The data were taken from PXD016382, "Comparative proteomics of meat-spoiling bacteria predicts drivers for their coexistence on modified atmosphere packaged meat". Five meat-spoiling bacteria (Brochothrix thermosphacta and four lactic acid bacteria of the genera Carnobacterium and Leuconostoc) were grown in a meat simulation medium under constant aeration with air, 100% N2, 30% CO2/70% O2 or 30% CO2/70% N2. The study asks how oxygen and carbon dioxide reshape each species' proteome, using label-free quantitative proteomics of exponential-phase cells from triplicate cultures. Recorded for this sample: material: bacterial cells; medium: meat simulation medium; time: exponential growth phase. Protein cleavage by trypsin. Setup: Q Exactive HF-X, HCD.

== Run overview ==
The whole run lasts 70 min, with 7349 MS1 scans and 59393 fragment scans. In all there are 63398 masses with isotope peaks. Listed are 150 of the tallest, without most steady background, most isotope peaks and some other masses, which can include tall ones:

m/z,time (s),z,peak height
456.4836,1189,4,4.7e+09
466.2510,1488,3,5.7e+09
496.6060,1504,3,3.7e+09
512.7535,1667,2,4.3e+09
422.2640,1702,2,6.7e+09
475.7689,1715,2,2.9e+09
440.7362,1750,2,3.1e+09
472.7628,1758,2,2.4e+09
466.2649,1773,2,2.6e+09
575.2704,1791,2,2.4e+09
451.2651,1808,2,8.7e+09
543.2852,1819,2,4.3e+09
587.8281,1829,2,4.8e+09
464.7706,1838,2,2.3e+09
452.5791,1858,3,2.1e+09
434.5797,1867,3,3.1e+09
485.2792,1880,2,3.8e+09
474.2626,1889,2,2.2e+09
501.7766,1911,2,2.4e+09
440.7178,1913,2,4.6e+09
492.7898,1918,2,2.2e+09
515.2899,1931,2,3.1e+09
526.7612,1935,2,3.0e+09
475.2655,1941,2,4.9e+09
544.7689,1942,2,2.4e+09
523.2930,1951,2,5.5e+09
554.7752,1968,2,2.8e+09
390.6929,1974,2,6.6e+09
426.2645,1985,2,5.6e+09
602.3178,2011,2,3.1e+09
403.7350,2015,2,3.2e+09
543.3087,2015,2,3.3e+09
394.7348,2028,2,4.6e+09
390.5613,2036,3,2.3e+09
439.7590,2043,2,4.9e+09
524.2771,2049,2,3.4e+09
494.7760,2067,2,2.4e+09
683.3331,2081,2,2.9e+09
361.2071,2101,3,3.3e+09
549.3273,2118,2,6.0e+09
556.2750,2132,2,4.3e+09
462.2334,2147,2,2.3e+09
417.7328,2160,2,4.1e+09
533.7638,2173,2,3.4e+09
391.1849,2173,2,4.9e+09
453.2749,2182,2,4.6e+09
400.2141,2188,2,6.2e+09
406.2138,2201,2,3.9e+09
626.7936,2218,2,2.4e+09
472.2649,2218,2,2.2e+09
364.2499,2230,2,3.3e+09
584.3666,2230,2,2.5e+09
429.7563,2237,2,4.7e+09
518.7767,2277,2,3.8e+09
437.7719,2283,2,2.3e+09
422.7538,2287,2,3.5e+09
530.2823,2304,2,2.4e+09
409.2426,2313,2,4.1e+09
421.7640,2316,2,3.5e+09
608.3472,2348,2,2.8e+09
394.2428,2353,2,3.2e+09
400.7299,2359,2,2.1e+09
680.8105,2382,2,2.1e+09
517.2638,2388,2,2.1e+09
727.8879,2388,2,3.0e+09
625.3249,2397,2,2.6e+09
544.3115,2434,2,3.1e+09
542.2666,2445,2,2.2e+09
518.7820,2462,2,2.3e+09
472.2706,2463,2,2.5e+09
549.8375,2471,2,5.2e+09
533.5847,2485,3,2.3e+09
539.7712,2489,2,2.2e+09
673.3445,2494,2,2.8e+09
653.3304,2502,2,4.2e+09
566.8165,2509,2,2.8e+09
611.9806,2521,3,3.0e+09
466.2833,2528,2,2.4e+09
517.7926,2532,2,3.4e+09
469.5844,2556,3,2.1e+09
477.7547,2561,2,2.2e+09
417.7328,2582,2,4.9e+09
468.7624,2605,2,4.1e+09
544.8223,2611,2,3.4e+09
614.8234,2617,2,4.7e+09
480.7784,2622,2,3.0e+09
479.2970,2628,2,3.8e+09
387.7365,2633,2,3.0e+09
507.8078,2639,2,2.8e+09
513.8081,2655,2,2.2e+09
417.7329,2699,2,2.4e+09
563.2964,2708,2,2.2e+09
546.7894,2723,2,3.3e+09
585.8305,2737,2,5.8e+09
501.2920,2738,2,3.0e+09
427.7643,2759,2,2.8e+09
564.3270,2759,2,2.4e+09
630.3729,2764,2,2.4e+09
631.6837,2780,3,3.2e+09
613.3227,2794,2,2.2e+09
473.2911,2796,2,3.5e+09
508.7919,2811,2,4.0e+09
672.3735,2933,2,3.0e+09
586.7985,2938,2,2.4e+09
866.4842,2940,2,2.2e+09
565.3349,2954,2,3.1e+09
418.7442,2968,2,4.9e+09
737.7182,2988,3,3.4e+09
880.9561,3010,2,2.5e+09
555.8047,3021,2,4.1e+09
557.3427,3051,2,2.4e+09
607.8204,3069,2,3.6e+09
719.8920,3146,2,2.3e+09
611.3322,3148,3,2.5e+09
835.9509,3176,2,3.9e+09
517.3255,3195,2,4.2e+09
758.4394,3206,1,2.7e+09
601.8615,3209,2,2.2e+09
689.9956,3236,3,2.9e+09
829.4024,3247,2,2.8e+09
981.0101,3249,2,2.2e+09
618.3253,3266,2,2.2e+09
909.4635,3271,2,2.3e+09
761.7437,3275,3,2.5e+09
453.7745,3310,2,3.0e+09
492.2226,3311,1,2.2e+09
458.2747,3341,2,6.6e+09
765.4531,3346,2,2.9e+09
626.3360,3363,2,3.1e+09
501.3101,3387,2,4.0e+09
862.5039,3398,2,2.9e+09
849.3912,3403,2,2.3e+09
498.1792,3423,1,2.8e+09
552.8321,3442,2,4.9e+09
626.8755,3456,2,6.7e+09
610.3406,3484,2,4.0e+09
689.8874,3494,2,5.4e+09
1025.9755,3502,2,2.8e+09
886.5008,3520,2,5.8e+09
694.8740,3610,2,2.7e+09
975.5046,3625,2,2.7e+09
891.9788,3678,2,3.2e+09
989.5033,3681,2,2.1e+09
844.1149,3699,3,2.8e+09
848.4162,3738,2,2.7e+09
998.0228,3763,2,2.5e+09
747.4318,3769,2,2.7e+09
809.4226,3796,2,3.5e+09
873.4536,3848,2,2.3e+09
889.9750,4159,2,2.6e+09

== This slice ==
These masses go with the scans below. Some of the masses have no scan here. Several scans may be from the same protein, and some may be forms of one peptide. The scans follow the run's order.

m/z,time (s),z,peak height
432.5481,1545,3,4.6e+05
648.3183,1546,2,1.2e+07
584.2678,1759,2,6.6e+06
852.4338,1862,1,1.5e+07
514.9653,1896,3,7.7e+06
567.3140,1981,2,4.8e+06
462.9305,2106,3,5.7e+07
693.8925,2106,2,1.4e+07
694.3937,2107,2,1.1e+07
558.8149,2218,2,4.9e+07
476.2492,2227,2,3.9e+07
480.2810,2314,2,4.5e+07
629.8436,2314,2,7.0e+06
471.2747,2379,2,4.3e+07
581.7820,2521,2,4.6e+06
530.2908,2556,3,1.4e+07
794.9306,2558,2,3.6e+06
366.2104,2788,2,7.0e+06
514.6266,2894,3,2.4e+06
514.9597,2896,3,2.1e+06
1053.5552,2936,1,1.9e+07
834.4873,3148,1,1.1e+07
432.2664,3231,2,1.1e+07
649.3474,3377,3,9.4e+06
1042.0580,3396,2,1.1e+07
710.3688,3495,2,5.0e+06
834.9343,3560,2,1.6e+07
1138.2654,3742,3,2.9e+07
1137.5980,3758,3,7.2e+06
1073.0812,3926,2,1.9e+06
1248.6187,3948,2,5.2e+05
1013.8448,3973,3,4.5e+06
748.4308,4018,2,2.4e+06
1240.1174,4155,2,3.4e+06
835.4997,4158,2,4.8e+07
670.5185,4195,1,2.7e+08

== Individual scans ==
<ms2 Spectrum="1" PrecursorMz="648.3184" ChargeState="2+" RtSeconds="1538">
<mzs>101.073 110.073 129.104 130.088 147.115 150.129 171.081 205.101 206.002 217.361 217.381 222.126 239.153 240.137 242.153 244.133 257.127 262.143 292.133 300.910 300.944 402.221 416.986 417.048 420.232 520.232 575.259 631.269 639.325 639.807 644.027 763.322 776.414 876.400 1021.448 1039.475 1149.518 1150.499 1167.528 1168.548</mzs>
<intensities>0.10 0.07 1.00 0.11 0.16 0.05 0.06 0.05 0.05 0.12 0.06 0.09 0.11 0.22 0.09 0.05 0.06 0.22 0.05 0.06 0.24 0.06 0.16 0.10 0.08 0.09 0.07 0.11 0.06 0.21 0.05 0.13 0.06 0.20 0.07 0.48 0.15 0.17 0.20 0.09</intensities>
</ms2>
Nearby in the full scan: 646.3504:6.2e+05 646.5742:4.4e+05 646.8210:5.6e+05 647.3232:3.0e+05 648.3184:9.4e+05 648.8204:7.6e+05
Fragment ions: 129.104 = y1-H2O | 1039.475 = y8 | 240.137 = b2-NH3 | 262.143 = y2 | 639.807 = precursor-NH3^2+ | 876.400 = y7 | 1167.528 = y9 | 1150.499 = y9-NH3 | 147.115 = y1 | 1149.518 = b9 | 763.322 = y6 | 239.153 = b2-H2O | 130.088 = y1-NH3 | 631.269 = y5-H2O | 101.073 = imm. Q | 520.232 = y4 | 420.232 = b3 | 575.259 = b9^2+ | 1021.448 = y8-H2O | 402.221 = b3-H2O | 776.414 = b6 | 292.133 = QY internal | 244.133 = y2-H2O
Peptide call: KQYLNEEEDK 0.99
Source protein: Uncharacterized protein (C122C_1972, A0A9Q3SX58)

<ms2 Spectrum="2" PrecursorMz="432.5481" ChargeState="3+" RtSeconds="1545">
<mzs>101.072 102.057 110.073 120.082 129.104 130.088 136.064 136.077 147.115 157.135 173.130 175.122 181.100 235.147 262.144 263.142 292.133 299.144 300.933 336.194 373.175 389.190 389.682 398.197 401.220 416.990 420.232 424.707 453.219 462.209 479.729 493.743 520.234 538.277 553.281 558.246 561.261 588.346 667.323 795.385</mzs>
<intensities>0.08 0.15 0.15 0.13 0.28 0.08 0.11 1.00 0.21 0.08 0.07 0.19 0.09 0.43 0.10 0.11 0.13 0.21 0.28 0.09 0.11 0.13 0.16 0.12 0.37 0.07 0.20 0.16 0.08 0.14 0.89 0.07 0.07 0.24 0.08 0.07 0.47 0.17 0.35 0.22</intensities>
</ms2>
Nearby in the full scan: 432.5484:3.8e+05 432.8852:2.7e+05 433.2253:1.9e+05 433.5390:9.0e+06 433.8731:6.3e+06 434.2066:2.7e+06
The same neutral mass as scan 1, in a different charge state and at about the same time. The peaks in common include that scan's b3, y1, y2 and y4.
Fragment ions: 136.077 = imm. Y | 129.104 = y1-H2O | 147.115 = y1 | 420.232 = b3 | 102.057 = imm. E | 120.082 = b2-H2O^2+ | 373.175 = y3-H2O | 262.144 = y2 | 101.072 = imm. Q | 453.219 = b7^2+ | 130.088 = y1-NH3 | 520.234 = y4
Peptide call: KQYLNEEEDK 0.99
Source protein: Uncharacterized protein (C122C_1972, A0A9Q3SX58)

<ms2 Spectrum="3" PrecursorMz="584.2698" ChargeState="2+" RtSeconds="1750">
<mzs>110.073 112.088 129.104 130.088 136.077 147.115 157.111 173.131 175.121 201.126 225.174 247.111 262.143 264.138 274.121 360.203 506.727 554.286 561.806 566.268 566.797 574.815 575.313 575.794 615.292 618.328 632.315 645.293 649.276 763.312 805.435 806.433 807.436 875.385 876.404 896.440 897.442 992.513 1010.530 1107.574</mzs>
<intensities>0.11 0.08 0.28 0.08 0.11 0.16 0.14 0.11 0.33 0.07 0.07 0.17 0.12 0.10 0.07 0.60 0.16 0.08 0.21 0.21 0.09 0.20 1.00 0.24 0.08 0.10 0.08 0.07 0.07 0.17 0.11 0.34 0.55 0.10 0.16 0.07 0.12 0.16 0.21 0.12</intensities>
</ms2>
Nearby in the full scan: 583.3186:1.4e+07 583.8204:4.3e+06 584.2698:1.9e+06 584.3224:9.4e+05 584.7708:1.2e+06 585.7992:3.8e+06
Compared with scan 1, the neutral mass is about 128.10 Da lighter. Recurring here: scan 1's y1, y2, y6 and y7.
Fragment ions: 129.104 = y1-H2O | 763.312 = y6 | 876.404 = y7 | 147.115 = y1 | 262.143 = y2 | 136.077 = imm. Y | 264.138 = a2 | 130.088 = y1-NH3 | 649.276 = y5 | 274.121 = b2-H2O
Peptide call: QYLNEEEDK 0.90
Source protein: Uncharacterized protein (C122C_1972, A0A9Q3SX58)

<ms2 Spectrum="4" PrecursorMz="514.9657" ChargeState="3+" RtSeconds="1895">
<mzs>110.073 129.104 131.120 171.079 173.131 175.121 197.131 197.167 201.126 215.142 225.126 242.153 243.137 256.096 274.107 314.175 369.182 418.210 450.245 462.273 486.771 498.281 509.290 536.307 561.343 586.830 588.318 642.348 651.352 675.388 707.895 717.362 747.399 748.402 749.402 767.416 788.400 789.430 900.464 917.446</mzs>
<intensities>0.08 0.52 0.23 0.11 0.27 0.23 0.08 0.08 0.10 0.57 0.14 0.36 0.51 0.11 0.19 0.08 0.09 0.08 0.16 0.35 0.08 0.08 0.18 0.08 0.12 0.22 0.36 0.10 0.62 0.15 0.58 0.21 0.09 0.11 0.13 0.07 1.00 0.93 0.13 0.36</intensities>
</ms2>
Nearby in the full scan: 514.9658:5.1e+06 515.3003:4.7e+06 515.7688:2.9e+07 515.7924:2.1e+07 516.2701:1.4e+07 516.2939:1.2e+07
Fragment ions: 651.352 = y11^2+ | 707.895 = y12^2+ | 175.121 = y1 | 586.830 = y10^2+ | 509.290 = precursor-NH3^3+ | 642.348 = y11-H2O^2+ | 498.281 = y4-NH3 | 486.771 = y8^2+ | 536.307 = y9^2+
Peptide call: KLETVLSQEPSRR 0.99
Source protein: Phosphonate ABC transporter permease protein phnE1 (TC 3.A.1.9.1) (C122C_0271, A0ABP2B9S2)
Probably co-isolated: IEAEGLQDR (2+), giving 243.137 = b2 | 314.175 = b3 | 418.210 = y3 | 588.318 = y5 | 717.362 = y6 | 788.400 = y7 | 917.446 = y8

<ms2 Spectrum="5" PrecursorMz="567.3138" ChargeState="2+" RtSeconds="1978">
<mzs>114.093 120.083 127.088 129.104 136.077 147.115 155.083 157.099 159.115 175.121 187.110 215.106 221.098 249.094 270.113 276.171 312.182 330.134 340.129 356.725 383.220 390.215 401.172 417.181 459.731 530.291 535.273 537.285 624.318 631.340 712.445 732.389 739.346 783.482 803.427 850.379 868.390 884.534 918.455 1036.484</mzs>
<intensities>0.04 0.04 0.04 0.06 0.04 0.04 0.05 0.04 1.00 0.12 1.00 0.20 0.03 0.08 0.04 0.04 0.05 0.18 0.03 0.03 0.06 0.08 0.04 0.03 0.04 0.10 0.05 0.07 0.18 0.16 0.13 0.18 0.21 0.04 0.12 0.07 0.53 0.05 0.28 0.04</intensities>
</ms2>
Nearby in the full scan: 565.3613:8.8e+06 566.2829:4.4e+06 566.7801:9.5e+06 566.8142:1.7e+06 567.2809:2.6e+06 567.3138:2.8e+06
Fragment ions: 712.445 = y6 | 249.094 = b2 | 129.104 = y1-H2O | 884.534 = y8 | 783.482 = y7 | 147.115 = y1 | 221.098 = a2 | 356.725 = y6^2+
Peptide call: M[+15.9949]TTAPQQLVK via the M+1 peak 0.75
Source protein: Cytidine deaminase (C122C_0946, A0A9Q3XVM9), if the peptide is right

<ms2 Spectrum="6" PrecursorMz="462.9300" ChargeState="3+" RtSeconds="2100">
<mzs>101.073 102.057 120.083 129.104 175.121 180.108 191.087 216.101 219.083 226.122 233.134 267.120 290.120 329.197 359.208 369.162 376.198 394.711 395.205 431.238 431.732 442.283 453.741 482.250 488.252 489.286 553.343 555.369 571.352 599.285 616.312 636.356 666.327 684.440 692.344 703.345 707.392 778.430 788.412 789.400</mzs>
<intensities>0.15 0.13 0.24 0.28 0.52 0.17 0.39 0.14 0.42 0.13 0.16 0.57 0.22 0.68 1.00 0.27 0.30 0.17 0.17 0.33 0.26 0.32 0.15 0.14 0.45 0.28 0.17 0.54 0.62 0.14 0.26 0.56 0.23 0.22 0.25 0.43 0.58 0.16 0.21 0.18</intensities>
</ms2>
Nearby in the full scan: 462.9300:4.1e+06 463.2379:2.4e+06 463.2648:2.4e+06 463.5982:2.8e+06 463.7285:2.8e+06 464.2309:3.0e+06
Fragment ions: 359.208 = y3 | 571.352 = b5 | 175.121 = y1 | 488.252 = y4 | 703.345 = y6 | 616.312 = y5 | 684.440 = b6 | 553.343 = b5-H2O | 180.108 = y3^2+ | 101.073 = imm. Q | 599.285 = y5-NH3 | 102.057 = imm. E
Peptide call: KLETVLSQEPSR 0.99
Source protein: Phosphonate ABC transporter permease protein phnE1 (TC 3.A.1.9.1) (C122C_0271, A0ABP2B9S2)
Probably co-isolated: M[+15.9949]AAFLSNR (2+), giving 219.083 = b2 | 290.120 = b3 | 376.198 = y3 | 489.286 = y4 | 636.356 = y5 | 707.392 = y6 | 778.430 = y7

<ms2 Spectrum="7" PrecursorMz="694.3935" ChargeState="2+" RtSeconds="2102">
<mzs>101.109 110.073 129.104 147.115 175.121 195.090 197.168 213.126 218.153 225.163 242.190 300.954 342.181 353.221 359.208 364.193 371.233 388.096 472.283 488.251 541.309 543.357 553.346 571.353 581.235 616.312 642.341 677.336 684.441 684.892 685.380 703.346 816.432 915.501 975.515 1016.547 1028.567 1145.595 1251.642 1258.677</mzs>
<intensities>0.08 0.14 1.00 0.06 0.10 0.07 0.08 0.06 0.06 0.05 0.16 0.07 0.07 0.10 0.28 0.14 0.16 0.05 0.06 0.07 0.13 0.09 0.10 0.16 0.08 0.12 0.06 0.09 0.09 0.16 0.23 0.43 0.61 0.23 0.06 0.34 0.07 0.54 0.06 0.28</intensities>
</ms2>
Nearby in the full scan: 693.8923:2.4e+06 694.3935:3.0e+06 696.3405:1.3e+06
Fragment ions: 816.432 = y7 | 1145.595 = y10 | 703.346 = y6 | 1016.547 = y9 | 1258.677 = y11 | 359.208 = y3 | 915.501 = y8 | 685.380 = precursor-NH3^2+ | 571.353 = b5 | 242.190 = b2 | 371.233 = b3 | 684.892 = precursor-H2O^2+ | 616.312 = y5 | 353.221 = b3-H2O | 175.121 = y1 | 553.346 = b5-H2O | 684.441 = b6 | 543.357 = a5 | 101.109 = a1 | 488.251 = y4 | 342.181 = y3-NH3 | 1028.567 = b9 | 472.283 = b4 | 225.163 = b2-NH3
Peptide call: KLETVLSQEPSR via the M+1 peak 0.99
Source protein: Phosphonate ABC transporter permease protein phnE1 (TC 3.A.1.9.1) (C122C_0271, A0ABP2B9S2)

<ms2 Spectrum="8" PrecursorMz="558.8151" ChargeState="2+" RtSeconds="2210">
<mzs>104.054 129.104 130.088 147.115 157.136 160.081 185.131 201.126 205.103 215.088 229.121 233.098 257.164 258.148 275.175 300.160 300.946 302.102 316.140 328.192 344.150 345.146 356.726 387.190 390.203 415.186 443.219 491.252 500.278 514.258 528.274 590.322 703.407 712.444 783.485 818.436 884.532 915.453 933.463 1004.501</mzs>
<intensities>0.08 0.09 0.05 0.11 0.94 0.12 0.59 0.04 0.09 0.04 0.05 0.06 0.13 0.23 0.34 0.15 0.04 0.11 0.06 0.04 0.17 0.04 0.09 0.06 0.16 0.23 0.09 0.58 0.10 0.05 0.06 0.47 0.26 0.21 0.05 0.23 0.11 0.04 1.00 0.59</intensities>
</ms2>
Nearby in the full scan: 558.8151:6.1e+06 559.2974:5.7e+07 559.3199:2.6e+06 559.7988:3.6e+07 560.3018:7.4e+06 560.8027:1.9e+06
Fragment ions: 712.444 = y6 | 884.532 = y8 | 147.115 = y1 | 205.103 = a2 | 356.726 = y6^2+ | 129.104 = y1-H2O | 104.054 = imm. M | 233.098 = b2 | 316.140 = b3-H2O | 783.485 = y7 | 130.088 = y1-NH3 | 215.088 = b2-H2O
Peptide call: MTTAPQQLVK 0.90
Source protein: Cytidine deaminase (C122C_0946, A0A9Q3XVM9)
Probably co-isolated: LADDLVTDQK (2+), giving 185.131 = b2 | 275.175 = y2 | 300.160 = b3 | 390.203 = y3 | 415.186 = b4 | 491.252 = y4 | 528.274 = b5 | 590.322 = y5 | 703.407 = y6 | 818.436 = y7 | 933.463 = y8 | 1004.501 = y9

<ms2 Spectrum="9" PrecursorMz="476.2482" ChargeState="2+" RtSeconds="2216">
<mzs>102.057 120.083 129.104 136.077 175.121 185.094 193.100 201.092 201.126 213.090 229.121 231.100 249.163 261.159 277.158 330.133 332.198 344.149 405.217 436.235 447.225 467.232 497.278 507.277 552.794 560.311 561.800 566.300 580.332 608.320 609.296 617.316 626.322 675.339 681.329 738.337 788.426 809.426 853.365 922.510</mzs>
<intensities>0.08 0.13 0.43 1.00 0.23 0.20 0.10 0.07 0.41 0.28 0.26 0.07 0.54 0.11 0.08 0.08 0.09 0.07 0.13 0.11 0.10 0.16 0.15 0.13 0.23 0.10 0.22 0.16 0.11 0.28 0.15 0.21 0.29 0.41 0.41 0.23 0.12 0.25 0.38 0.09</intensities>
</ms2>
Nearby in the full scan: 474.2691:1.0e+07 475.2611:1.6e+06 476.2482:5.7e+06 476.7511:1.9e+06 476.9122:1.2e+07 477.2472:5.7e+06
Fragment ions: 136.077 = imm. Y | 249.163 = a2 | 129.104 = y1-H2O | 675.339 = y6 | 788.426 = y7 | 261.159 = y2 | 447.225 = y4 | 560.311 = y5 | 332.198 = y3 | 277.158 = b2 | 344.149 = DID internal
Peptide call: YLDIDANK 0.99
Source protein: Acyl-ACP thioesterase (C122C_1508, A0A9Q3XSI2)

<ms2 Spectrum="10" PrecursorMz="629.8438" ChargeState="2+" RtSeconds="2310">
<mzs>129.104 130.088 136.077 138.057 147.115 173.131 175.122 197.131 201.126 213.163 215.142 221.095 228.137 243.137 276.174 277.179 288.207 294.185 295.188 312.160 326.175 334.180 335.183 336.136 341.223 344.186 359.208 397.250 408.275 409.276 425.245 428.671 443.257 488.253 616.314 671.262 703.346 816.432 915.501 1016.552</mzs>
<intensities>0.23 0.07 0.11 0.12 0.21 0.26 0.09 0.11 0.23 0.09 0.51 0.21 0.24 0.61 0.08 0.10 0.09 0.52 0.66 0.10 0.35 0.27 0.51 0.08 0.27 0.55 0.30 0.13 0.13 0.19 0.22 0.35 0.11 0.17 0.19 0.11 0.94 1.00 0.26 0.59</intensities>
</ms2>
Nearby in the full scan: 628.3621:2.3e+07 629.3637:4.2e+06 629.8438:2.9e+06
Compared with scan 6, the neutral mass is about 128.10 Da lighter. The peaks in common include that scan's y1, y3, y4, y5 and y6. Shifted by that mass: that scan's b5 to 443.257 (b4 here).
Fragment ions: 816.432 = y7 | 703.346 = y6 | 243.137 = b2 | 1016.552 = y9 | 344.186 = b3 | 215.142 = a2 | 326.175 = b3-H2O | 359.208 = y3 | 915.501 = y8 | 173.131 = TV-CO internal | 201.126 = TV internal | 425.245 = b4-H2O | 616.314 = y5 | 488.253 = y4 | 443.257 = b4 | 213.163 = VL internal | 175.122 = y1
Peptide call: LETVLSQEPSR 0.99
Source protein: Phosphonate ABC transporter permease protein phnE1 (TC 3.A.1.9.1) (C122C_0271, A0ABP2B9S2)

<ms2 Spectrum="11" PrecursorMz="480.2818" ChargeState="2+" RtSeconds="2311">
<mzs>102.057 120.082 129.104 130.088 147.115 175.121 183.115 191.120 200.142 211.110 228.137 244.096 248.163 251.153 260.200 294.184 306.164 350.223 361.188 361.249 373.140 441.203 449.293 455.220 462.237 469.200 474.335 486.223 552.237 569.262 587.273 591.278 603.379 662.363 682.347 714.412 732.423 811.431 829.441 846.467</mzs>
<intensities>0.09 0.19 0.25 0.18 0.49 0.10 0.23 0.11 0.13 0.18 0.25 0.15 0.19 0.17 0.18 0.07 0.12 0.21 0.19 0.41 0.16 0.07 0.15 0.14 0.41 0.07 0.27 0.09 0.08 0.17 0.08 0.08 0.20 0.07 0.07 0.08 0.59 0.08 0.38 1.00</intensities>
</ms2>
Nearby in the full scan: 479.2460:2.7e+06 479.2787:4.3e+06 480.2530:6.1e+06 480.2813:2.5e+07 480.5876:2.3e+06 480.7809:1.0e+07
Fragment ions: 846.467 = y7 | 732.423 = y6 | 147.115 = y1 | 361.249 = y3 | 829.441 = y7-NH3 | 474.335 = y4 | 228.137 = b2 | 129.104 = y1-H2O | 603.379 = y5 | 211.110 = b2-NH3 | 130.088 = y1-NH3 | 260.200 = y2 | 373.140 = NEE internal | 244.096 = NE internal | 200.142 = a2 | 102.057 = imm. E | 486.223 = b4 | 714.412 = y6-H2O | 682.347 = b6-H2O | 469.200 = b4-NH3
Peptide call: INEEITIK 0.99
Source protein: Acyl-ACP thioesterase (C122C_1508, A0A9Q3XSI2)
Probably co-isolated: IHVVLGNDETGER (3+), giving 175.121 = y1 | 251.153 = b2 | 350.223 = b3 | 361.188 = y3 | 449.293 = b4 | 462.237 = y4 | 591.278 = y5

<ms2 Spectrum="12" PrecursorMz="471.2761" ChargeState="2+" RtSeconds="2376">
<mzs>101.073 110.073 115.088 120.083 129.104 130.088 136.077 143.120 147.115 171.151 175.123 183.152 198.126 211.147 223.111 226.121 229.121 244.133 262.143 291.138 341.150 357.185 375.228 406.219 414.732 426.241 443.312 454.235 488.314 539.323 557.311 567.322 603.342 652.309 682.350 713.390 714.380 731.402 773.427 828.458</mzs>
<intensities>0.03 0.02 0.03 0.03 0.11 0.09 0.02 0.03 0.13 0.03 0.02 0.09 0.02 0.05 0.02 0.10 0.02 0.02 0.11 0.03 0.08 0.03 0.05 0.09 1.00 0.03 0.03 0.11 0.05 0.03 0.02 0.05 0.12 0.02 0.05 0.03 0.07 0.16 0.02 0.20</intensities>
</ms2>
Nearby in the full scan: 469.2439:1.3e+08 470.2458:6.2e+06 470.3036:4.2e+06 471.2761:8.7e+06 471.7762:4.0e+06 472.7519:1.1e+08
Fragment ions: 414.732 = y7^2+ | 828.458 = y7 | 731.402 = y6 | 147.115 = y1 | 603.342 = y5 | 129.104 = y1-H2O | 262.143 = y2 | 454.235 = b4 | 226.121 = PQ internal | 183.152 = a2 | 130.088 = y1-NH3 | 406.219 = y7-NH3^2+ | 341.150 = PQD internal | 714.380 = y6-NH3 | 682.350 = PQDIID internal | 567.322 = b5 | 375.228 = y3 | 488.314 = y4 | 211.147 = b2 | 426.241 = a4 | 101.073 = imm. Q | 539.323 = a5 | 713.390 = y6-H2O | 229.121 = DI internal | 198.126 = PQ-CO internal | 244.133 = y2-H2O
Peptide call: LPQDIIDK 0.99
Source protein: Acyl-ACP thioesterase (C122C_1508, A0A9Q3XSI2)

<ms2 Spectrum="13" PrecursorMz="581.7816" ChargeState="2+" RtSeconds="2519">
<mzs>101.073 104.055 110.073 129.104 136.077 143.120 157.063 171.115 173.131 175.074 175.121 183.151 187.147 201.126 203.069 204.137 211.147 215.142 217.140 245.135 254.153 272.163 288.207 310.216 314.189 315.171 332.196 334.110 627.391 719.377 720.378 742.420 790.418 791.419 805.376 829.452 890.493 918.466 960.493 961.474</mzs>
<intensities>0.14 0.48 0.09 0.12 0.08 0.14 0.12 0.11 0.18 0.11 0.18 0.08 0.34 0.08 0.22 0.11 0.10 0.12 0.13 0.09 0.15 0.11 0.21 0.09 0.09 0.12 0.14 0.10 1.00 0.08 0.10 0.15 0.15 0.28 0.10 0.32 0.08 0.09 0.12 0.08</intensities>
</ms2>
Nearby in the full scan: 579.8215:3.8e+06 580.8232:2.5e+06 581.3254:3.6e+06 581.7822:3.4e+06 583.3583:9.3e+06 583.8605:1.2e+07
Fragment ions: 627.391 = y5 | 104.055 = imm. M | 829.452 = y7 | 203.069 = b2 | 288.207 = y2 | 175.121 = y1 | 742.420 = y6 | 960.493 = y8 | 175.074 = a2 | 334.110 = b3
Peptide call: SDMSDPEILR 0.99
Source protein: Acetylornithine deacetylase/Succinyl-diaminopimelate desuccinylase and related deacylases (C122C_1403, A0A9Q3SX20)

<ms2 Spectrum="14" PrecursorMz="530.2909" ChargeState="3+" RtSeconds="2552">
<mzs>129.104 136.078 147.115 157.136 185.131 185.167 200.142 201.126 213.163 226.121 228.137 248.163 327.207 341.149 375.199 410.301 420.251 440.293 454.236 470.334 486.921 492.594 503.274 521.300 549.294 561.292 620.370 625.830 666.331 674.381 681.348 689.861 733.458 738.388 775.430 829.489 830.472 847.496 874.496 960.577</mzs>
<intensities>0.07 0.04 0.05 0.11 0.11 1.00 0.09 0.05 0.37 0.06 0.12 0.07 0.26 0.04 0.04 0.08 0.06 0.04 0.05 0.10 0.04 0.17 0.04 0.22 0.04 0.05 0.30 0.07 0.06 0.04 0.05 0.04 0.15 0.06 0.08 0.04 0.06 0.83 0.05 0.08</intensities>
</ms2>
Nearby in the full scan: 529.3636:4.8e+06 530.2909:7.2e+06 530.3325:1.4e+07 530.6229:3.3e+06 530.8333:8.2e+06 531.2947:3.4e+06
Fragment ions: 492.594 = y12^3+ | 625.830 = y10^2+ | 666.331 = y5 | 738.388 = y12^2+ | 681.348 = y11-NH3^2+ | 454.236 = b4 | 689.861 = y11^2+ | 375.199 = y3 | 136.078 = imm. Y
Peptide call: LPQDIIDKYQAER 0.90
Source protein: Acyl-ACP thioesterase (C122C_1508, A0A9Q3XSI2)
Probably co-isolated: VINLVTTATK (2+), giving 147.115 = y1 | 213.163 = b2 | 248.163 = y2 | 327.207 = b3 | 420.251 = y4 | 440.293 = b4 | 521.300 = y5 | 620.370 = y6 | 733.458 = y7 | 847.496 = y8

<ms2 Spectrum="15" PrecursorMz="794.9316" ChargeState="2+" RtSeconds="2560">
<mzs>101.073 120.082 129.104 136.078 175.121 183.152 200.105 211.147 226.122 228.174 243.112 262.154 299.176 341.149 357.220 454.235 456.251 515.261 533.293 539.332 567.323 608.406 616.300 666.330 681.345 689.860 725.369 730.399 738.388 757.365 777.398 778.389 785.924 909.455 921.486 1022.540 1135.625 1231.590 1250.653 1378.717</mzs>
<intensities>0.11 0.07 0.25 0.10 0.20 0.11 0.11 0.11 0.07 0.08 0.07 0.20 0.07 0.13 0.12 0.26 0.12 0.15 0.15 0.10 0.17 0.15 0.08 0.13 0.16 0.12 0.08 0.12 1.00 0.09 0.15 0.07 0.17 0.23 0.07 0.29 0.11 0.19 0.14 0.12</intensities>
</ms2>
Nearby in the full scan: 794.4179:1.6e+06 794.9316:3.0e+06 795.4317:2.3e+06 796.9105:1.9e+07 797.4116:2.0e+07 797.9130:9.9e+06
Same neutral mass as scan 14, at another charge and at about the same time. The peaks in common include that scan's b4, y5, y11^2+ and y12^2+.
Fragment ions: 738.388 = y12^2+ | 1022.540 = y8 | 454.235 = b4 | 909.455 = y7 | 175.121 = y1 | 567.323 = b5 | 785.924 = precursor-H2O^2+ | 681.345 = y11-NH3^2+ | 777.398 = y6-NH3 | 1250.653 = y10 | 341.149 = PQD internal | 666.330 = y5 | 1378.717 = y11 | 689.860 = y11^2+ | 357.220 = IDK internal | 101.073 = imm. Q | 211.147 = b2 | 183.152 = a2 | 1135.625 = y9 | 200.105 = QA internal | 136.078 = imm. Y | 226.122 = PQ internal
Peptide call: LPQDIIDKYQAER 0.99
Source protein: Acyl-ACP thioesterase (C122C_1508, A0A9Q3XSI2)
Probably co-isolated: KANEPANPVINQAYIGPM[+15.9949]PPDK (3+), giving 456.251 = y4 | 725.369 = b7 | 757.365 = y7 | 921.486 = b9

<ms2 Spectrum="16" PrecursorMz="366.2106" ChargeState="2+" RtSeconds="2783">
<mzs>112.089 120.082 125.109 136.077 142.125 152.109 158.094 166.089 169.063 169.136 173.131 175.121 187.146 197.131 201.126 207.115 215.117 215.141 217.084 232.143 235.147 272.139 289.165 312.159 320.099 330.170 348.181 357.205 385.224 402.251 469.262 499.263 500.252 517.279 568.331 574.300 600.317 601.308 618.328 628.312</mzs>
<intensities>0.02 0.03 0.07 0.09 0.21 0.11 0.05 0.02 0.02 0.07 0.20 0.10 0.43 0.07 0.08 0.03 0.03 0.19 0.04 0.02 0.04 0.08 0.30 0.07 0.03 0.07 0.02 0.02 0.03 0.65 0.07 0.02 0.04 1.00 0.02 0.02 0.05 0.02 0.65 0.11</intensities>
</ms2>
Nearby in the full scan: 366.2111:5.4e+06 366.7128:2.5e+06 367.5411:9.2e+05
Fragment ions: 517.279 = y5 | 187.146 = a2 | 215.141 = b2 | 175.121 = y1 | 197.131 = b2-H2O | 158.094 = y1-NH3 | 500.252 = y5-NH3 | 499.263 = y5-H2O | 357.205 = precursor-H2O^2+
Peptide call: TLSAPSR 0.25
Source protein: DUF4352 domain-containing protein (RAK27_05090, A0AAW9K3S2, Carnobacterium maltaromaticum), if the peptide is right

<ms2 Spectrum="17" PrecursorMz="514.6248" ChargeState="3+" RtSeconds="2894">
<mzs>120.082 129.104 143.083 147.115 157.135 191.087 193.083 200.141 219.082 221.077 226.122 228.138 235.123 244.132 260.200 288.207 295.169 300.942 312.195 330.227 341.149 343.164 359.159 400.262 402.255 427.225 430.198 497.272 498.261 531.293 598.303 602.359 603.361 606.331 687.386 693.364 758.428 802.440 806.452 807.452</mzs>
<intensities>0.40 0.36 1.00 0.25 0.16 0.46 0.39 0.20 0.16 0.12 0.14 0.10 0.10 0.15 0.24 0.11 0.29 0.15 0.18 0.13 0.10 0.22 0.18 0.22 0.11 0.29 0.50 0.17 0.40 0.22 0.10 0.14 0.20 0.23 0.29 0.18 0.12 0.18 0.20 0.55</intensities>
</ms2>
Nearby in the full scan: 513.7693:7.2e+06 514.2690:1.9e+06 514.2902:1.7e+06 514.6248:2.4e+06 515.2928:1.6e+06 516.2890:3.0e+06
Fragment ions: 120.082 = imm. F | 147.115 = y1 | 606.331 = y5 | 806.452 = y7 | 693.364 = y6 | 157.135 = a2
Peptide call: LAPHAVFLSPNFTK 0.60
Source protein: DNA polymerase IV (dinB, A0A9Q3SZ99), if the peptide is right

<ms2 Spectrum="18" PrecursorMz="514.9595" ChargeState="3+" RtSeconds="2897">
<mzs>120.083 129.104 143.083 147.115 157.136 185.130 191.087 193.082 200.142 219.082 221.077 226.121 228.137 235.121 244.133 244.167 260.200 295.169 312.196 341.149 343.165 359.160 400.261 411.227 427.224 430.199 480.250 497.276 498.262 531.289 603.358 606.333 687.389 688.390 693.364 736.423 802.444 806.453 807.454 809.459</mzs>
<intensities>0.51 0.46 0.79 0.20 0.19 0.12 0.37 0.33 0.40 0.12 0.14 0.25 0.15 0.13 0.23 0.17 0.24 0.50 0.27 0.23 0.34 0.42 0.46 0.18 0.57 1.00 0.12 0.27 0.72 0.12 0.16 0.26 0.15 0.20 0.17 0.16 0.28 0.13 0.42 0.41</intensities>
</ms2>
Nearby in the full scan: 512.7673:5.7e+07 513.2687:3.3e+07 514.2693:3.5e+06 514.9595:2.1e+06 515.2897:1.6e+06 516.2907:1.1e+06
Fragment ions: 120.083 = imm. F | 129.104 = y1-H2O | 807.454 = y7 iso1 | 606.333 = y5 | 147.115 = y1 | 157.136 = a2 | 693.364 = y6 | 736.423 = b7 | 806.453 = y7 | 185.130 = b2
Peptide call: LAPHAVFLSPNFTK via the M+1 peak 0.85
Source protein: DNA polymerase IV (dinB, A0A9Q3SZ99)

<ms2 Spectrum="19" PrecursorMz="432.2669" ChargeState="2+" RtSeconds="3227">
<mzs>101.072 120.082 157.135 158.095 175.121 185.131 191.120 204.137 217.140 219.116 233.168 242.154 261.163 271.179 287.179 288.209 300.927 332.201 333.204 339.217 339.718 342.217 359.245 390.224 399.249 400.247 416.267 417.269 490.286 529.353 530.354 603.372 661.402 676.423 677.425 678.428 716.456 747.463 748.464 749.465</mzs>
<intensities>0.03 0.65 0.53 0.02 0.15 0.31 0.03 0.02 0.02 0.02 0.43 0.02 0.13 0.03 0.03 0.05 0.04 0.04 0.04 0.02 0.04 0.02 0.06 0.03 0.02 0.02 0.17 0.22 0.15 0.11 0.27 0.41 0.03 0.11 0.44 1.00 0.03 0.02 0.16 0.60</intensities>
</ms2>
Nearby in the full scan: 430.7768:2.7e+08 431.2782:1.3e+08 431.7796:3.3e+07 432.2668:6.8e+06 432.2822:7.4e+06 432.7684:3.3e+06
Fragment ions: 120.082 = imm. F | 233.168 = a2 | 603.372 = y5 | 175.121 = y1 | 490.286 = y4 | 261.163 = b2 | 359.245 = y3 | 288.209 = y2 | 716.456 = y6 | 271.179 = y2-NH3 | 158.095 = y1-NH3 | 342.217 = y3-NH3
Peptide call: FIIMAIR 0.99
Source protein: Phosphonate ABC transporter permease protein phnE1 (TC 3.A.1.9.1) (C122C_0271, A0ABP2B9S2)
Probably co-isolated: LAFLQLR (2+), giving 185.131 = b2 | 332.201 = b3 | 416.267 = y3 | 529.353 = y4 | 676.423 = y5 | 747.463 = y6

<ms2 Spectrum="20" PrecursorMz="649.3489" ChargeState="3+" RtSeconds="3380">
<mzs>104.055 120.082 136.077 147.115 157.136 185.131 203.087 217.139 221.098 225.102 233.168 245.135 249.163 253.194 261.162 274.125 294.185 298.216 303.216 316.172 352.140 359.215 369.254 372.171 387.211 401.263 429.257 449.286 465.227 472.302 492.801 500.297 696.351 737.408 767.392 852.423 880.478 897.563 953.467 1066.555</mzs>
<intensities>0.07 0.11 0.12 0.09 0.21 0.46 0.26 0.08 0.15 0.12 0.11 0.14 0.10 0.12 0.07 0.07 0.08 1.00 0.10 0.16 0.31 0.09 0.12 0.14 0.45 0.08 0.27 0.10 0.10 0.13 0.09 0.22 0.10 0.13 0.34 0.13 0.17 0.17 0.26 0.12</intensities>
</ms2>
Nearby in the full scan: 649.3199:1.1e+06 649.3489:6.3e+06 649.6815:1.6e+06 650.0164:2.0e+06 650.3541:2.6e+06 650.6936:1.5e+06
Fragment ions: 298.216 = ALL internal | 767.392 = b8 | 953.467 = y8 | 880.478 = b9 | 372.171 = b3 | 852.423 = y7 | 1066.555 = y9 | 225.102 = b2 | 369.254 = AALL internal | 120.082 = imm. F | 696.351 = b7 | 147.115 = y1 | 294.185 = y2
Peptide call: SHFPVGAALLTDNDTIFK 0.99
Source protein: Cytidine deaminase (C122C_0946, A0A9Q3XVM9)

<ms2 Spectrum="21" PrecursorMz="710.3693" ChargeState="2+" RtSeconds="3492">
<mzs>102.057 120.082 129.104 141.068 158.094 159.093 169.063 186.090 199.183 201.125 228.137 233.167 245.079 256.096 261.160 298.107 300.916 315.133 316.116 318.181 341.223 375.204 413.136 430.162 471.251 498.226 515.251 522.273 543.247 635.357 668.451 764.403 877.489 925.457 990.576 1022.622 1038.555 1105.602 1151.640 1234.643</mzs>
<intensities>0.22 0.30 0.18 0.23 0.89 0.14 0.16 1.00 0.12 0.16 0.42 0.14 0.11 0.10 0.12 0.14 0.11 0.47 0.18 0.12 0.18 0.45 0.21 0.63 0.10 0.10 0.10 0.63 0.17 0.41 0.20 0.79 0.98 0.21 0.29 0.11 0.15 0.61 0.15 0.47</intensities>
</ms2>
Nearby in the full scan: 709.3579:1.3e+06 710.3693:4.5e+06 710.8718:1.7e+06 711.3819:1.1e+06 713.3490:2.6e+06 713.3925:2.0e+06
Fragment ions: 186.090 = b2 | 877.489 = y8 | 158.094 = a2 | 764.403 = y7 | 430.162 = b4 | 522.273 = y5 | 1105.602 = y10 | 1234.643 = y11 | 315.133 = b3 | 375.204 = y4 | 635.357 = y6 | 120.082 = imm. F | 990.576 = y9 | 102.057 = imm. E | 413.136 = b4-NH3 | 129.104 = y1-H2O | 316.116 = AED internal | 543.247 = b5 | 169.063 = b2-NH3 | 298.107 = b3-NH3 | 318.181 = y3 | 261.160 = y2 | 245.079 = ED internal | 515.251 = a5 | 471.251 = EDII internal
Peptide call: NAEDIIEIFGGNK 0.99
Source protein: Acetylornithine deacetylase/Succinyl-diaminopimelate desuccinylase and related deacylases (C122C_1403, A0A9Q3SX20)

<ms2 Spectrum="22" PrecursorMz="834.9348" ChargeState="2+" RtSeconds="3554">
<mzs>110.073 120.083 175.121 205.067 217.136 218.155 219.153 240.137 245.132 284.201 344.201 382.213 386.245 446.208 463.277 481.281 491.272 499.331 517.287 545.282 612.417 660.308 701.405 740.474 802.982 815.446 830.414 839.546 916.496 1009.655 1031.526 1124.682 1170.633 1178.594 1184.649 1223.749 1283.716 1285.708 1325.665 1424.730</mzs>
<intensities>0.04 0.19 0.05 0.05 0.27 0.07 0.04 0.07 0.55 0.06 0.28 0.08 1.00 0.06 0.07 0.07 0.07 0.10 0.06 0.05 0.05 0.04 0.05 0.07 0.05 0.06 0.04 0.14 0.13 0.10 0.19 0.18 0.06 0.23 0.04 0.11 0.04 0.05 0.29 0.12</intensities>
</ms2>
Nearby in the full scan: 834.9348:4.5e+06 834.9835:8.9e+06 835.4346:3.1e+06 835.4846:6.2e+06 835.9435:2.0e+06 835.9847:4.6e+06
Fragment ions: 245.132 = b2 | 1325.665 = y11 | 344.201 = b3 | 217.136 = a2 | 1178.594 = y10 | 1031.526 = y9 | 120.083 = imm. F | 916.496 = y8 | 1424.730 = y12 | 491.272 = b4 | 463.277 = a4 | 815.446 = y7 | 175.121 = y1 | 701.405 = y6
Peptide call: PFVFFDTNGNEIIR 0.99
Source protein: Acyl-ACP thioesterase (C122C_1508, A0A9Q3XSI2)

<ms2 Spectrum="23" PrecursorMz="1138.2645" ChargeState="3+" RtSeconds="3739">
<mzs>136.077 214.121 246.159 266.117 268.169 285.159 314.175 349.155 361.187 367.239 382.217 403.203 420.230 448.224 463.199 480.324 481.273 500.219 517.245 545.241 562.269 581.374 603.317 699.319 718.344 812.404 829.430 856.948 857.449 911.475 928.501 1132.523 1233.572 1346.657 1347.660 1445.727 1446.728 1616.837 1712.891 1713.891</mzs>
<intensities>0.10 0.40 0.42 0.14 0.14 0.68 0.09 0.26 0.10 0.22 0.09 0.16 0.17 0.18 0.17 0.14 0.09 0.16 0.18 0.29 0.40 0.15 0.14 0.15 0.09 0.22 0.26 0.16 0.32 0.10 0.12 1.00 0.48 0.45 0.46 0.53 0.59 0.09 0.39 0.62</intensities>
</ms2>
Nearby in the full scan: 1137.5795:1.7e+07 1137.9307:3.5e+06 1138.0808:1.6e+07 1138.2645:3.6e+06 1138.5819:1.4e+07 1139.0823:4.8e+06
Fragment ions: none
Peptide call: no reliable match

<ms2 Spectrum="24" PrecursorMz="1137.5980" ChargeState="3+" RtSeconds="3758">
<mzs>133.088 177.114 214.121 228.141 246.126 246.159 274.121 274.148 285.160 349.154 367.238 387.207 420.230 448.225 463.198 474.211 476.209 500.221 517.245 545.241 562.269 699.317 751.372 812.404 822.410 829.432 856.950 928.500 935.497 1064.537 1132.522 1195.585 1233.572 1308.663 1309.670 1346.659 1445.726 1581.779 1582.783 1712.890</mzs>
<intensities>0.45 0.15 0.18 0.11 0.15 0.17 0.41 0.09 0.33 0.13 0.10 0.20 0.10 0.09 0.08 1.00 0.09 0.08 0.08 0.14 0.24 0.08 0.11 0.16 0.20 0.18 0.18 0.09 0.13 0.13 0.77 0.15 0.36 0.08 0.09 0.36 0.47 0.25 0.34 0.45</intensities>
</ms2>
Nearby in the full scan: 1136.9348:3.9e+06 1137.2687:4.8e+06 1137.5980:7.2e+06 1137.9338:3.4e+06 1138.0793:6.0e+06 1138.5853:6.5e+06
Fragment ions: none
Peptide call: no confident match

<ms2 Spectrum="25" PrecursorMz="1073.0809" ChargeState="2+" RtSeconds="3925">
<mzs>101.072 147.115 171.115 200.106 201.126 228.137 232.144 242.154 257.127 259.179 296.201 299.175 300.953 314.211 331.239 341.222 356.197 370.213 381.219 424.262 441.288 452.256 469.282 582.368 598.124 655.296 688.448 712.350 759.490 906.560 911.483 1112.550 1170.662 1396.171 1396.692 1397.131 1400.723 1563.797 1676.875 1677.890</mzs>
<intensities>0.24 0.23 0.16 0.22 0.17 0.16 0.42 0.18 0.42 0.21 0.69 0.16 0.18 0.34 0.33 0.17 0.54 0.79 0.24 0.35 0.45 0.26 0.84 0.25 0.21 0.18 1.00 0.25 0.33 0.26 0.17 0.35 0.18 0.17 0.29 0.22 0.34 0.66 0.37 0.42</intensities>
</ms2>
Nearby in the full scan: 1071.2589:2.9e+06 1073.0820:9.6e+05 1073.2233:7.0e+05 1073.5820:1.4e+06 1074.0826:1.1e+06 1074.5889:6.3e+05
Fragment ions: 688.448 = y6 | 469.282 = b5 | 370.213 = b4 | 1563.797 = y13 | 356.197 = GAQV internal | 441.288 = a5 | 1677.890 = y14 iso1 | 257.127 = GAQ internal | 1676.875 = y14 | 314.211 = y3-NH3 | 1400.723 = y12 | 759.490 = y7 | 331.239 = y3 | 906.560 = y8 | 452.256 = b5-NH3 | 582.368 = b6 | 101.072 = imm. Q | 147.115 = y1 | 200.106 = AQ internal | 242.154 = b3 | 1170.662 = y10 | 201.126 = y2-NH3 | 341.222 = QVI internal | 228.137 = QV internal | 171.115 = b2 | 299.175 = AQV internal
Peptide call: LGAQVIYDDTYFAPFILAK 0.99
Source protein: Acetylornithine deacetylase/Succinyl-diaminopimelate desuccinylase and related deacylases (C122C_1403, A0A9Q3SX20)

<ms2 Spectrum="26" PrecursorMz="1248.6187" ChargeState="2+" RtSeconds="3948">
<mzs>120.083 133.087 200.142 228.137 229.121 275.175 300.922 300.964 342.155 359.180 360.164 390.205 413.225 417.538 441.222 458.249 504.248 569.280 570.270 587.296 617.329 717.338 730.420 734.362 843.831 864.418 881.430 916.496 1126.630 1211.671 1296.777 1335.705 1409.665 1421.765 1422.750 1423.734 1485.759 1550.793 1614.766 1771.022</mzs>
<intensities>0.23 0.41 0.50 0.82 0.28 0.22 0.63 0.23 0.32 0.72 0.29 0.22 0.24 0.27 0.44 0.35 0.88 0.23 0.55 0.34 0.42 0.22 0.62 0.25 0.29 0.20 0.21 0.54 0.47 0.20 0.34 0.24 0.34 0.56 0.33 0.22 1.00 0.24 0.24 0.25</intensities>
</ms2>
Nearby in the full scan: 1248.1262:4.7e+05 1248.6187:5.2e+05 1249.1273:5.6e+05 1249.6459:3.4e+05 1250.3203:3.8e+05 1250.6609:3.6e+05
Fragment ions: 1485.759 = y13 | 504.248 = y5 | 228.137 = b2 | 359.180 = b3 | 730.420 = y7 | 1421.765 = y13-CH4SO | 570.270 = b5-NH3 | 916.496 = y8 | 200.142 = a2 | 1126.630 = y10 | 441.222 = b4-NH3 | 617.329 = y6 | 458.249 = b4 | 587.296 = b5 | 342.155 = b3-NH3 | 360.164 = MVE internal | 229.121 = VE internal | 734.362 = b6 | 120.083 = imm. F | 569.280 = b5-H2O | 275.175 = y3 | 390.205 = y4 | 717.338 = b6-NH3 | 881.430 = b7 | 864.418 = b7-NH3
Peptide call: QVMVEFFEPDM[+15.9949]PIWLINDAGK via the M+1 peak 0.98
Source protein: Cytidine deaminase (C122C_0946, A0A9Q3XVM9)

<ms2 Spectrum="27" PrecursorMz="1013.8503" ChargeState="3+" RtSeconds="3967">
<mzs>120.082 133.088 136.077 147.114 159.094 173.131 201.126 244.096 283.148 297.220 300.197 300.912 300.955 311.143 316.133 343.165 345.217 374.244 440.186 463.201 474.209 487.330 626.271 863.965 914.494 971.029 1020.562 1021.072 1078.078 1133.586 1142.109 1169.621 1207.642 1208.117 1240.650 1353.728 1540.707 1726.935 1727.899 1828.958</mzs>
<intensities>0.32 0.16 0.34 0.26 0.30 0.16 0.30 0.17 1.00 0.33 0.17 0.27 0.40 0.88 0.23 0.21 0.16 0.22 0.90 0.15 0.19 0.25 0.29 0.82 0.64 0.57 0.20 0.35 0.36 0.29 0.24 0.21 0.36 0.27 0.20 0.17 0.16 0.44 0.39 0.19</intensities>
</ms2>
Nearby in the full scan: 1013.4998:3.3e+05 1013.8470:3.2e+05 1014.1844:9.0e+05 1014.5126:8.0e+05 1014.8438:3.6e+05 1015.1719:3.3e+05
Fragment ions: 283.148 = a2 | 440.186 = b3 | 311.143 = b2 | 863.965 = y15^2+ | 914.494 = y16^2+ | 971.029 = y17^2+ | 1726.935 = y15 | 1078.078 = y19^2+ | 1207.642 = y21^2+ | 1021.072 = y18^2+ iso1 | 136.077 = imm. Y | 120.082 = imm. F | 159.094 = imm. W | 201.126 = VT internal | 626.271 = b4 | 1133.586 = y20-NH3^2+ | 147.114 = y1 | 487.330 = y4 | 1142.109 = y20^2+ | 316.133 = EW internal | 374.244 = y3 | 1169.621 = y10 | 343.165 = QDV internal | 1020.562 = y18^2+ | 474.209 = MQDV internal | 244.096 = QD internal | 173.131 = VT-CO internal | 463.201 = FEW internal
Peptide call: YFEWMQDVITPEFLATHEVTDINLK 0.99
Source protein: Acyl-ACP thioesterase (C122C_1508, A0A9Q3XSI2)

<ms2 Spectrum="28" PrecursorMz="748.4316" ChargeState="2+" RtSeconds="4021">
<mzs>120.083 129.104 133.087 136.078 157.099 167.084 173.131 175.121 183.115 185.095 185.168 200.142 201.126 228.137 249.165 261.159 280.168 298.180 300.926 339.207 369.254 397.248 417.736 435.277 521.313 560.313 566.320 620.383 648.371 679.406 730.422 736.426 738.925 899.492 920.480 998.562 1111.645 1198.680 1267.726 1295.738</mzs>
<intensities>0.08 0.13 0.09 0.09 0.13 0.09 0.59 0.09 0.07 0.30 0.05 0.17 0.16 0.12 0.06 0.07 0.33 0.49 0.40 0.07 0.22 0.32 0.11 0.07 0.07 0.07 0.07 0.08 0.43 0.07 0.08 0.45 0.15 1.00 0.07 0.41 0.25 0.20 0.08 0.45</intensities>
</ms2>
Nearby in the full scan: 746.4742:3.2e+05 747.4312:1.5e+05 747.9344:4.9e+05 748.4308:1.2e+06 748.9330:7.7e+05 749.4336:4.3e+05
Fragment ions: 899.492 = y7 | 173.131 = a2 | 298.180 = b3 | 736.426 = y6 | 1295.738 = y11 | 648.371 = y11^2+ | 998.562 = y8 | 280.168 = b3-H2O | 397.248 = VPSL internal | 185.095 = PS internal | 1111.645 = y9 | 1198.680 = y10 | 201.126 = b2 | 157.099 = PS-CO internal | 167.084 = PS-H2O internal | 175.121 = y1 | 136.078 = imm. Y | 120.083 = imm. F | 679.406 = y5 | 183.115 = b2-H2O | 566.320 = y4 | 435.277 = y3 | 560.313 = PSLVY internal
Peptide call: TVPSLVYGLMFIR 0.99
Source protein: Phosphonate ABC transporter permease protein phnE1 (TC 3.A.1.9.1) (C122C_0271, A0ABP2B9S2)

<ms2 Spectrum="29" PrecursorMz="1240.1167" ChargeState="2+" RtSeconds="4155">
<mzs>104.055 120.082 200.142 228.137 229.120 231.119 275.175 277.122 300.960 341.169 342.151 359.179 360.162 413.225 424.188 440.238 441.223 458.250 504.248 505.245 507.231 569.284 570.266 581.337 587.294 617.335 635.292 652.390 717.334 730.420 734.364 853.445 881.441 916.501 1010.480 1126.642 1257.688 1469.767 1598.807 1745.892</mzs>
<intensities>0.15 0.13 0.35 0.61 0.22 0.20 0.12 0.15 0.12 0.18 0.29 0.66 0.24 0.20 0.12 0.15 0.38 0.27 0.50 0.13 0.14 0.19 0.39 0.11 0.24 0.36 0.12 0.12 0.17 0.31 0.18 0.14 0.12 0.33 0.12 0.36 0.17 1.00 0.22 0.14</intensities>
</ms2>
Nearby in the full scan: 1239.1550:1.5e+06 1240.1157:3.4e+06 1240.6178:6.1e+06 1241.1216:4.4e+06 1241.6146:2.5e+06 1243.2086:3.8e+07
Fragment ions: 1469.767 = y13 | 359.179 = b3 | 228.137 = b2 | 504.248 = y5 | 570.266 = b5-NH3 | 441.223 = b4-NH3 | 617.335 = y6 | 1126.642 = y10 | 200.142 = a2 | 916.501 = y8 | 730.420 = y7 | 342.151 = b3-NH3 | 458.250 = b4 | 360.162 = MVE internal | 587.294 = b5 | 1598.807 = y14 | 229.120 = VE internal | 231.119 = VM internal | 569.284 = b5-H2O | 734.364 = b6 | 341.169 = b3-H2O | 717.334 = b6-NH3 | 1257.688 = y11 | 104.055 = imm. M | 440.238 = b4-H2O | 277.122 = EF internal | 853.445 = a7 | 507.231 = MVEF internal | 1745.892 = y15 | 120.082 = imm. F | 881.441 = b7 | 275.175 = y3 | 1010.480 = b8
Peptide call: QVMVEFFEPDMPIWLINDAGK 0.99
Source protein: Cytidine deaminase (C122C_0946, A0A9Q3XVM9)

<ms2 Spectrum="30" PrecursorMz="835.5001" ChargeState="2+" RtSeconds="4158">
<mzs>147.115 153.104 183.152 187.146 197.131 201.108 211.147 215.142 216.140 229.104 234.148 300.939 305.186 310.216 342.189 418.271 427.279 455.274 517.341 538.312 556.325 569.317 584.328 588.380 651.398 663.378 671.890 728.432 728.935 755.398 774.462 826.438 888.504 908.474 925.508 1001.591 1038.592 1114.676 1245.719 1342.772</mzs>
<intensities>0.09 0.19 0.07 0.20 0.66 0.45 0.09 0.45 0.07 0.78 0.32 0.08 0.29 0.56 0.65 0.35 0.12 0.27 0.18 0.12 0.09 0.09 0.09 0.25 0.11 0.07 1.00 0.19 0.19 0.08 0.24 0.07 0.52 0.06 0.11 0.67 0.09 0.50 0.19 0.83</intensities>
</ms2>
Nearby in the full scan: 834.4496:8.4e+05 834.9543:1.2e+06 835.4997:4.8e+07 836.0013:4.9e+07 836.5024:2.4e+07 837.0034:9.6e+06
Fragment ions: 671.890 = y12^2+ | 1342.772 = y12 | 229.104 = PM internal | 1001.591 = y9 | 197.131 = b2-H2O | 342.189 = LPM internal | 310.216 = b3-H2O | 888.504 = y8 | 1114.676 = y10 | 215.142 = b2 | 201.108 = PM-CO internal | 418.271 = y4 | 234.148 = y2 | 305.186 = y3 | 455.274 = LPMI internal | 588.380 = y6 | 774.462 = y7 | 187.146 = a2 | 728.935 = y13^2+ iso1 | 1245.719 = y11 | 728.432 = y13^2+ | 517.341 = y5 | 538.312 = b5-H2O | 651.398 = b6-H2O | 211.147 = LP internal | 556.325 = b5 | 147.115 = y1 | 569.317 = PMILN internal | 755.398 = PMILNW internal | 663.378 = y12-NH3^2+ | 183.152 = LP-CO internal | 216.140 = y2-H2O
Peptide call: LTLPMILNWAVLASK 0.99
Source protein: Acyl-ACP thioesterase (C122C_1508, A0A9Q3XSI2)

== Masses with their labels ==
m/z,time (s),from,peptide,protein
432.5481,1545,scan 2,KQYLNEEEDK,Uncharacterized protein (A0A9Q3SX58)
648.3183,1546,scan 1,KQYLNEEEDK,Uncharacterized protein (A0A9Q3SX58)
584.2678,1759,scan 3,QYLNEEEDK,Uncharacterized protein (A0A9Q3SX58)
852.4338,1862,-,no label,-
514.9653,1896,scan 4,KLETVLSQEPSRR,Phosphonate ABC transporter permease protein phnE1 (TC 3.A.1.9.1) (A0ABP2B9S2)
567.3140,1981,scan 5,M[+15.9949]TTAPQQLVK via the M+1 peak (uncertain),"Cytidine deaminase (A0A9Q3XVM9), if the peptide is right"
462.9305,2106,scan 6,KLETVLSQEPSR,Phosphonate ABC transporter permease protein phnE1 (TC 3.A.1.9.1) (A0ABP2B9S2)
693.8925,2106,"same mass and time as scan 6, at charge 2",KLETVLSQEPSR,Phosphonate ABC transporter permease protein phnE1 (TC 3.A.1.9.1) (A0ABP2B9S2)
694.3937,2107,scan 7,KLETVLSQEPSR via the M+1 peak,Phosphonate ABC transporter permease protein phnE1 (TC 3.A.1.9.1) (A0ABP2B9S2)
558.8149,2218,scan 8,MTTAPQQLVK,Cytidine deaminase (A0A9Q3XVM9)
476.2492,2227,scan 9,YLDIDANK,Acyl-ACP thioesterase (A0A9Q3XSI2)
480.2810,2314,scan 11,INEEITIK,Acyl-ACP thioesterase (A0A9Q3XSI2)
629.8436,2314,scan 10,LETVLSQEPSR,Phosphonate ABC transporter permease protein phnE1 (TC 3.A.1.9.1) (A0ABP2B9S2)
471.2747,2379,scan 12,LPQDIIDK,Acyl-ACP thioesterase (A0A9Q3XSI2)
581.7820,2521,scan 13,SDMSDPEILR,Acetylornithine deacetylase/Succinyl-diaminopimelate desuccinylase and related deacylases (A0A9Q3SX20)
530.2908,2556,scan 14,LPQDIIDKYQAER,Acyl-ACP thioesterase (A0A9Q3XSI2)
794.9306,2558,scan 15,LPQDIIDKYQAER,Acyl-ACP thioesterase (A0A9Q3XSI2)
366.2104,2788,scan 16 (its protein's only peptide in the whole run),TLSAPSR (only a guess),"DUF4352 domain-containing protein (A0AAW9K3S2), if the peptide is right (rests on one peptide)"
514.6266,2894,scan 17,LAPHAVFLSPNFTK (uncertain),"dinB, if the peptide is right"
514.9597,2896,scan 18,LAPHAVFLSPNFTK via the M+1 peak,dinB
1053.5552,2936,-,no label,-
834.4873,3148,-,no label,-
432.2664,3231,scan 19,FIIMAIR,Phosphonate ABC transporter permease protein phnE1 (TC 3.A.1.9.1) (A0ABP2B9S2)
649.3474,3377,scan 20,SHFPVGAALLTDNDTIFK,Cytidine deaminase (A0A9Q3XVM9)
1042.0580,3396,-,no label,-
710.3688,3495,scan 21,NAEDIIEIFGGNK,Acetylornithine deacetylase/Succinyl-diaminopimelate desuccinylase and related deacylases (A0A9Q3SX20)
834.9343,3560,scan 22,PFVFFDTNGNEIIR,Acyl-ACP thioesterase (A0A9Q3XSI2)
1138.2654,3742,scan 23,no label,-
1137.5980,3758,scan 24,no label,-
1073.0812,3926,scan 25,LGAQVIYDDTYFAPFILAK,Acetylornithine deacetylase/Succinyl-diaminopimelate desuccinylase and related deacylases (A0A9Q3SX20)
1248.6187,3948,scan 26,QVMVEFFEPDM[+15.9949]PIWLINDAGK via the M+1 peak,Cytidine deaminase (A0A9Q3XVM9)
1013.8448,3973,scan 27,YFEWMQDVITPEFLATHEVTDINLK,Acyl-ACP thioesterase (A0A9Q3XSI2)
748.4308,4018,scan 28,TVPSLVYGLMFIR,Phosphonate ABC transporter permease protein phnE1 (TC 3.A.1.9.1) (A0ABP2B9S2)
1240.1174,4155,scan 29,QVMVEFFEPDMPIWLINDAGK,Cytidine deaminase (A0A9Q3XVM9)
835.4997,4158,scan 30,LTLPMILNWAVLASK,Acyl-ACP thioesterase (A0A9Q3XSI2)
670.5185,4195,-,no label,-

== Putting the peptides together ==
- Scans 1, 2 and 3: 2 peptides of Uncharacterized protein (C122C_1972, A0A9Q3SX58). These scans cover residues 59-68 of its 68 residues.
- Scans 4, 6, 7, 10, 19 and 28: 5 peptides of Phosphonate ABC transporter permease protein phnE1 (TC 3.A.1.9.1) (C122C_0271, A0ABP2B9S2). These scans cover residues 4-16 and 117-136 of its 255 residues.
- Scans 8, 20, 26 and 29: 3 peptides of Cytidine deaminase (C122C_0946, A0A9Q3XVM9). These scans cover residues 10-19, 33-50 and 102-122 of its 140 residues. Scan 5 may belong here too.
- Scans 9, 11, 12, 14, 15, 22, 27 and 30: 7 peptides of Acyl-ACP thioesterase (C122C_1508, A0A9Q3XSI2). These scans cover residues 21-35, 70-77, 91-104, 122-134, 162-169 and 176-200 of its 245 residues.
- Scans 13, 21 and 25: 3 peptides of Acetylornithine deacetylase/Succinyl-diaminopimelate desuccinylase and related deacylases (C122C_1403, A0A9Q3SX20). These scans cover residues 41-59, 174-186 and 358-367 of its 443 residues.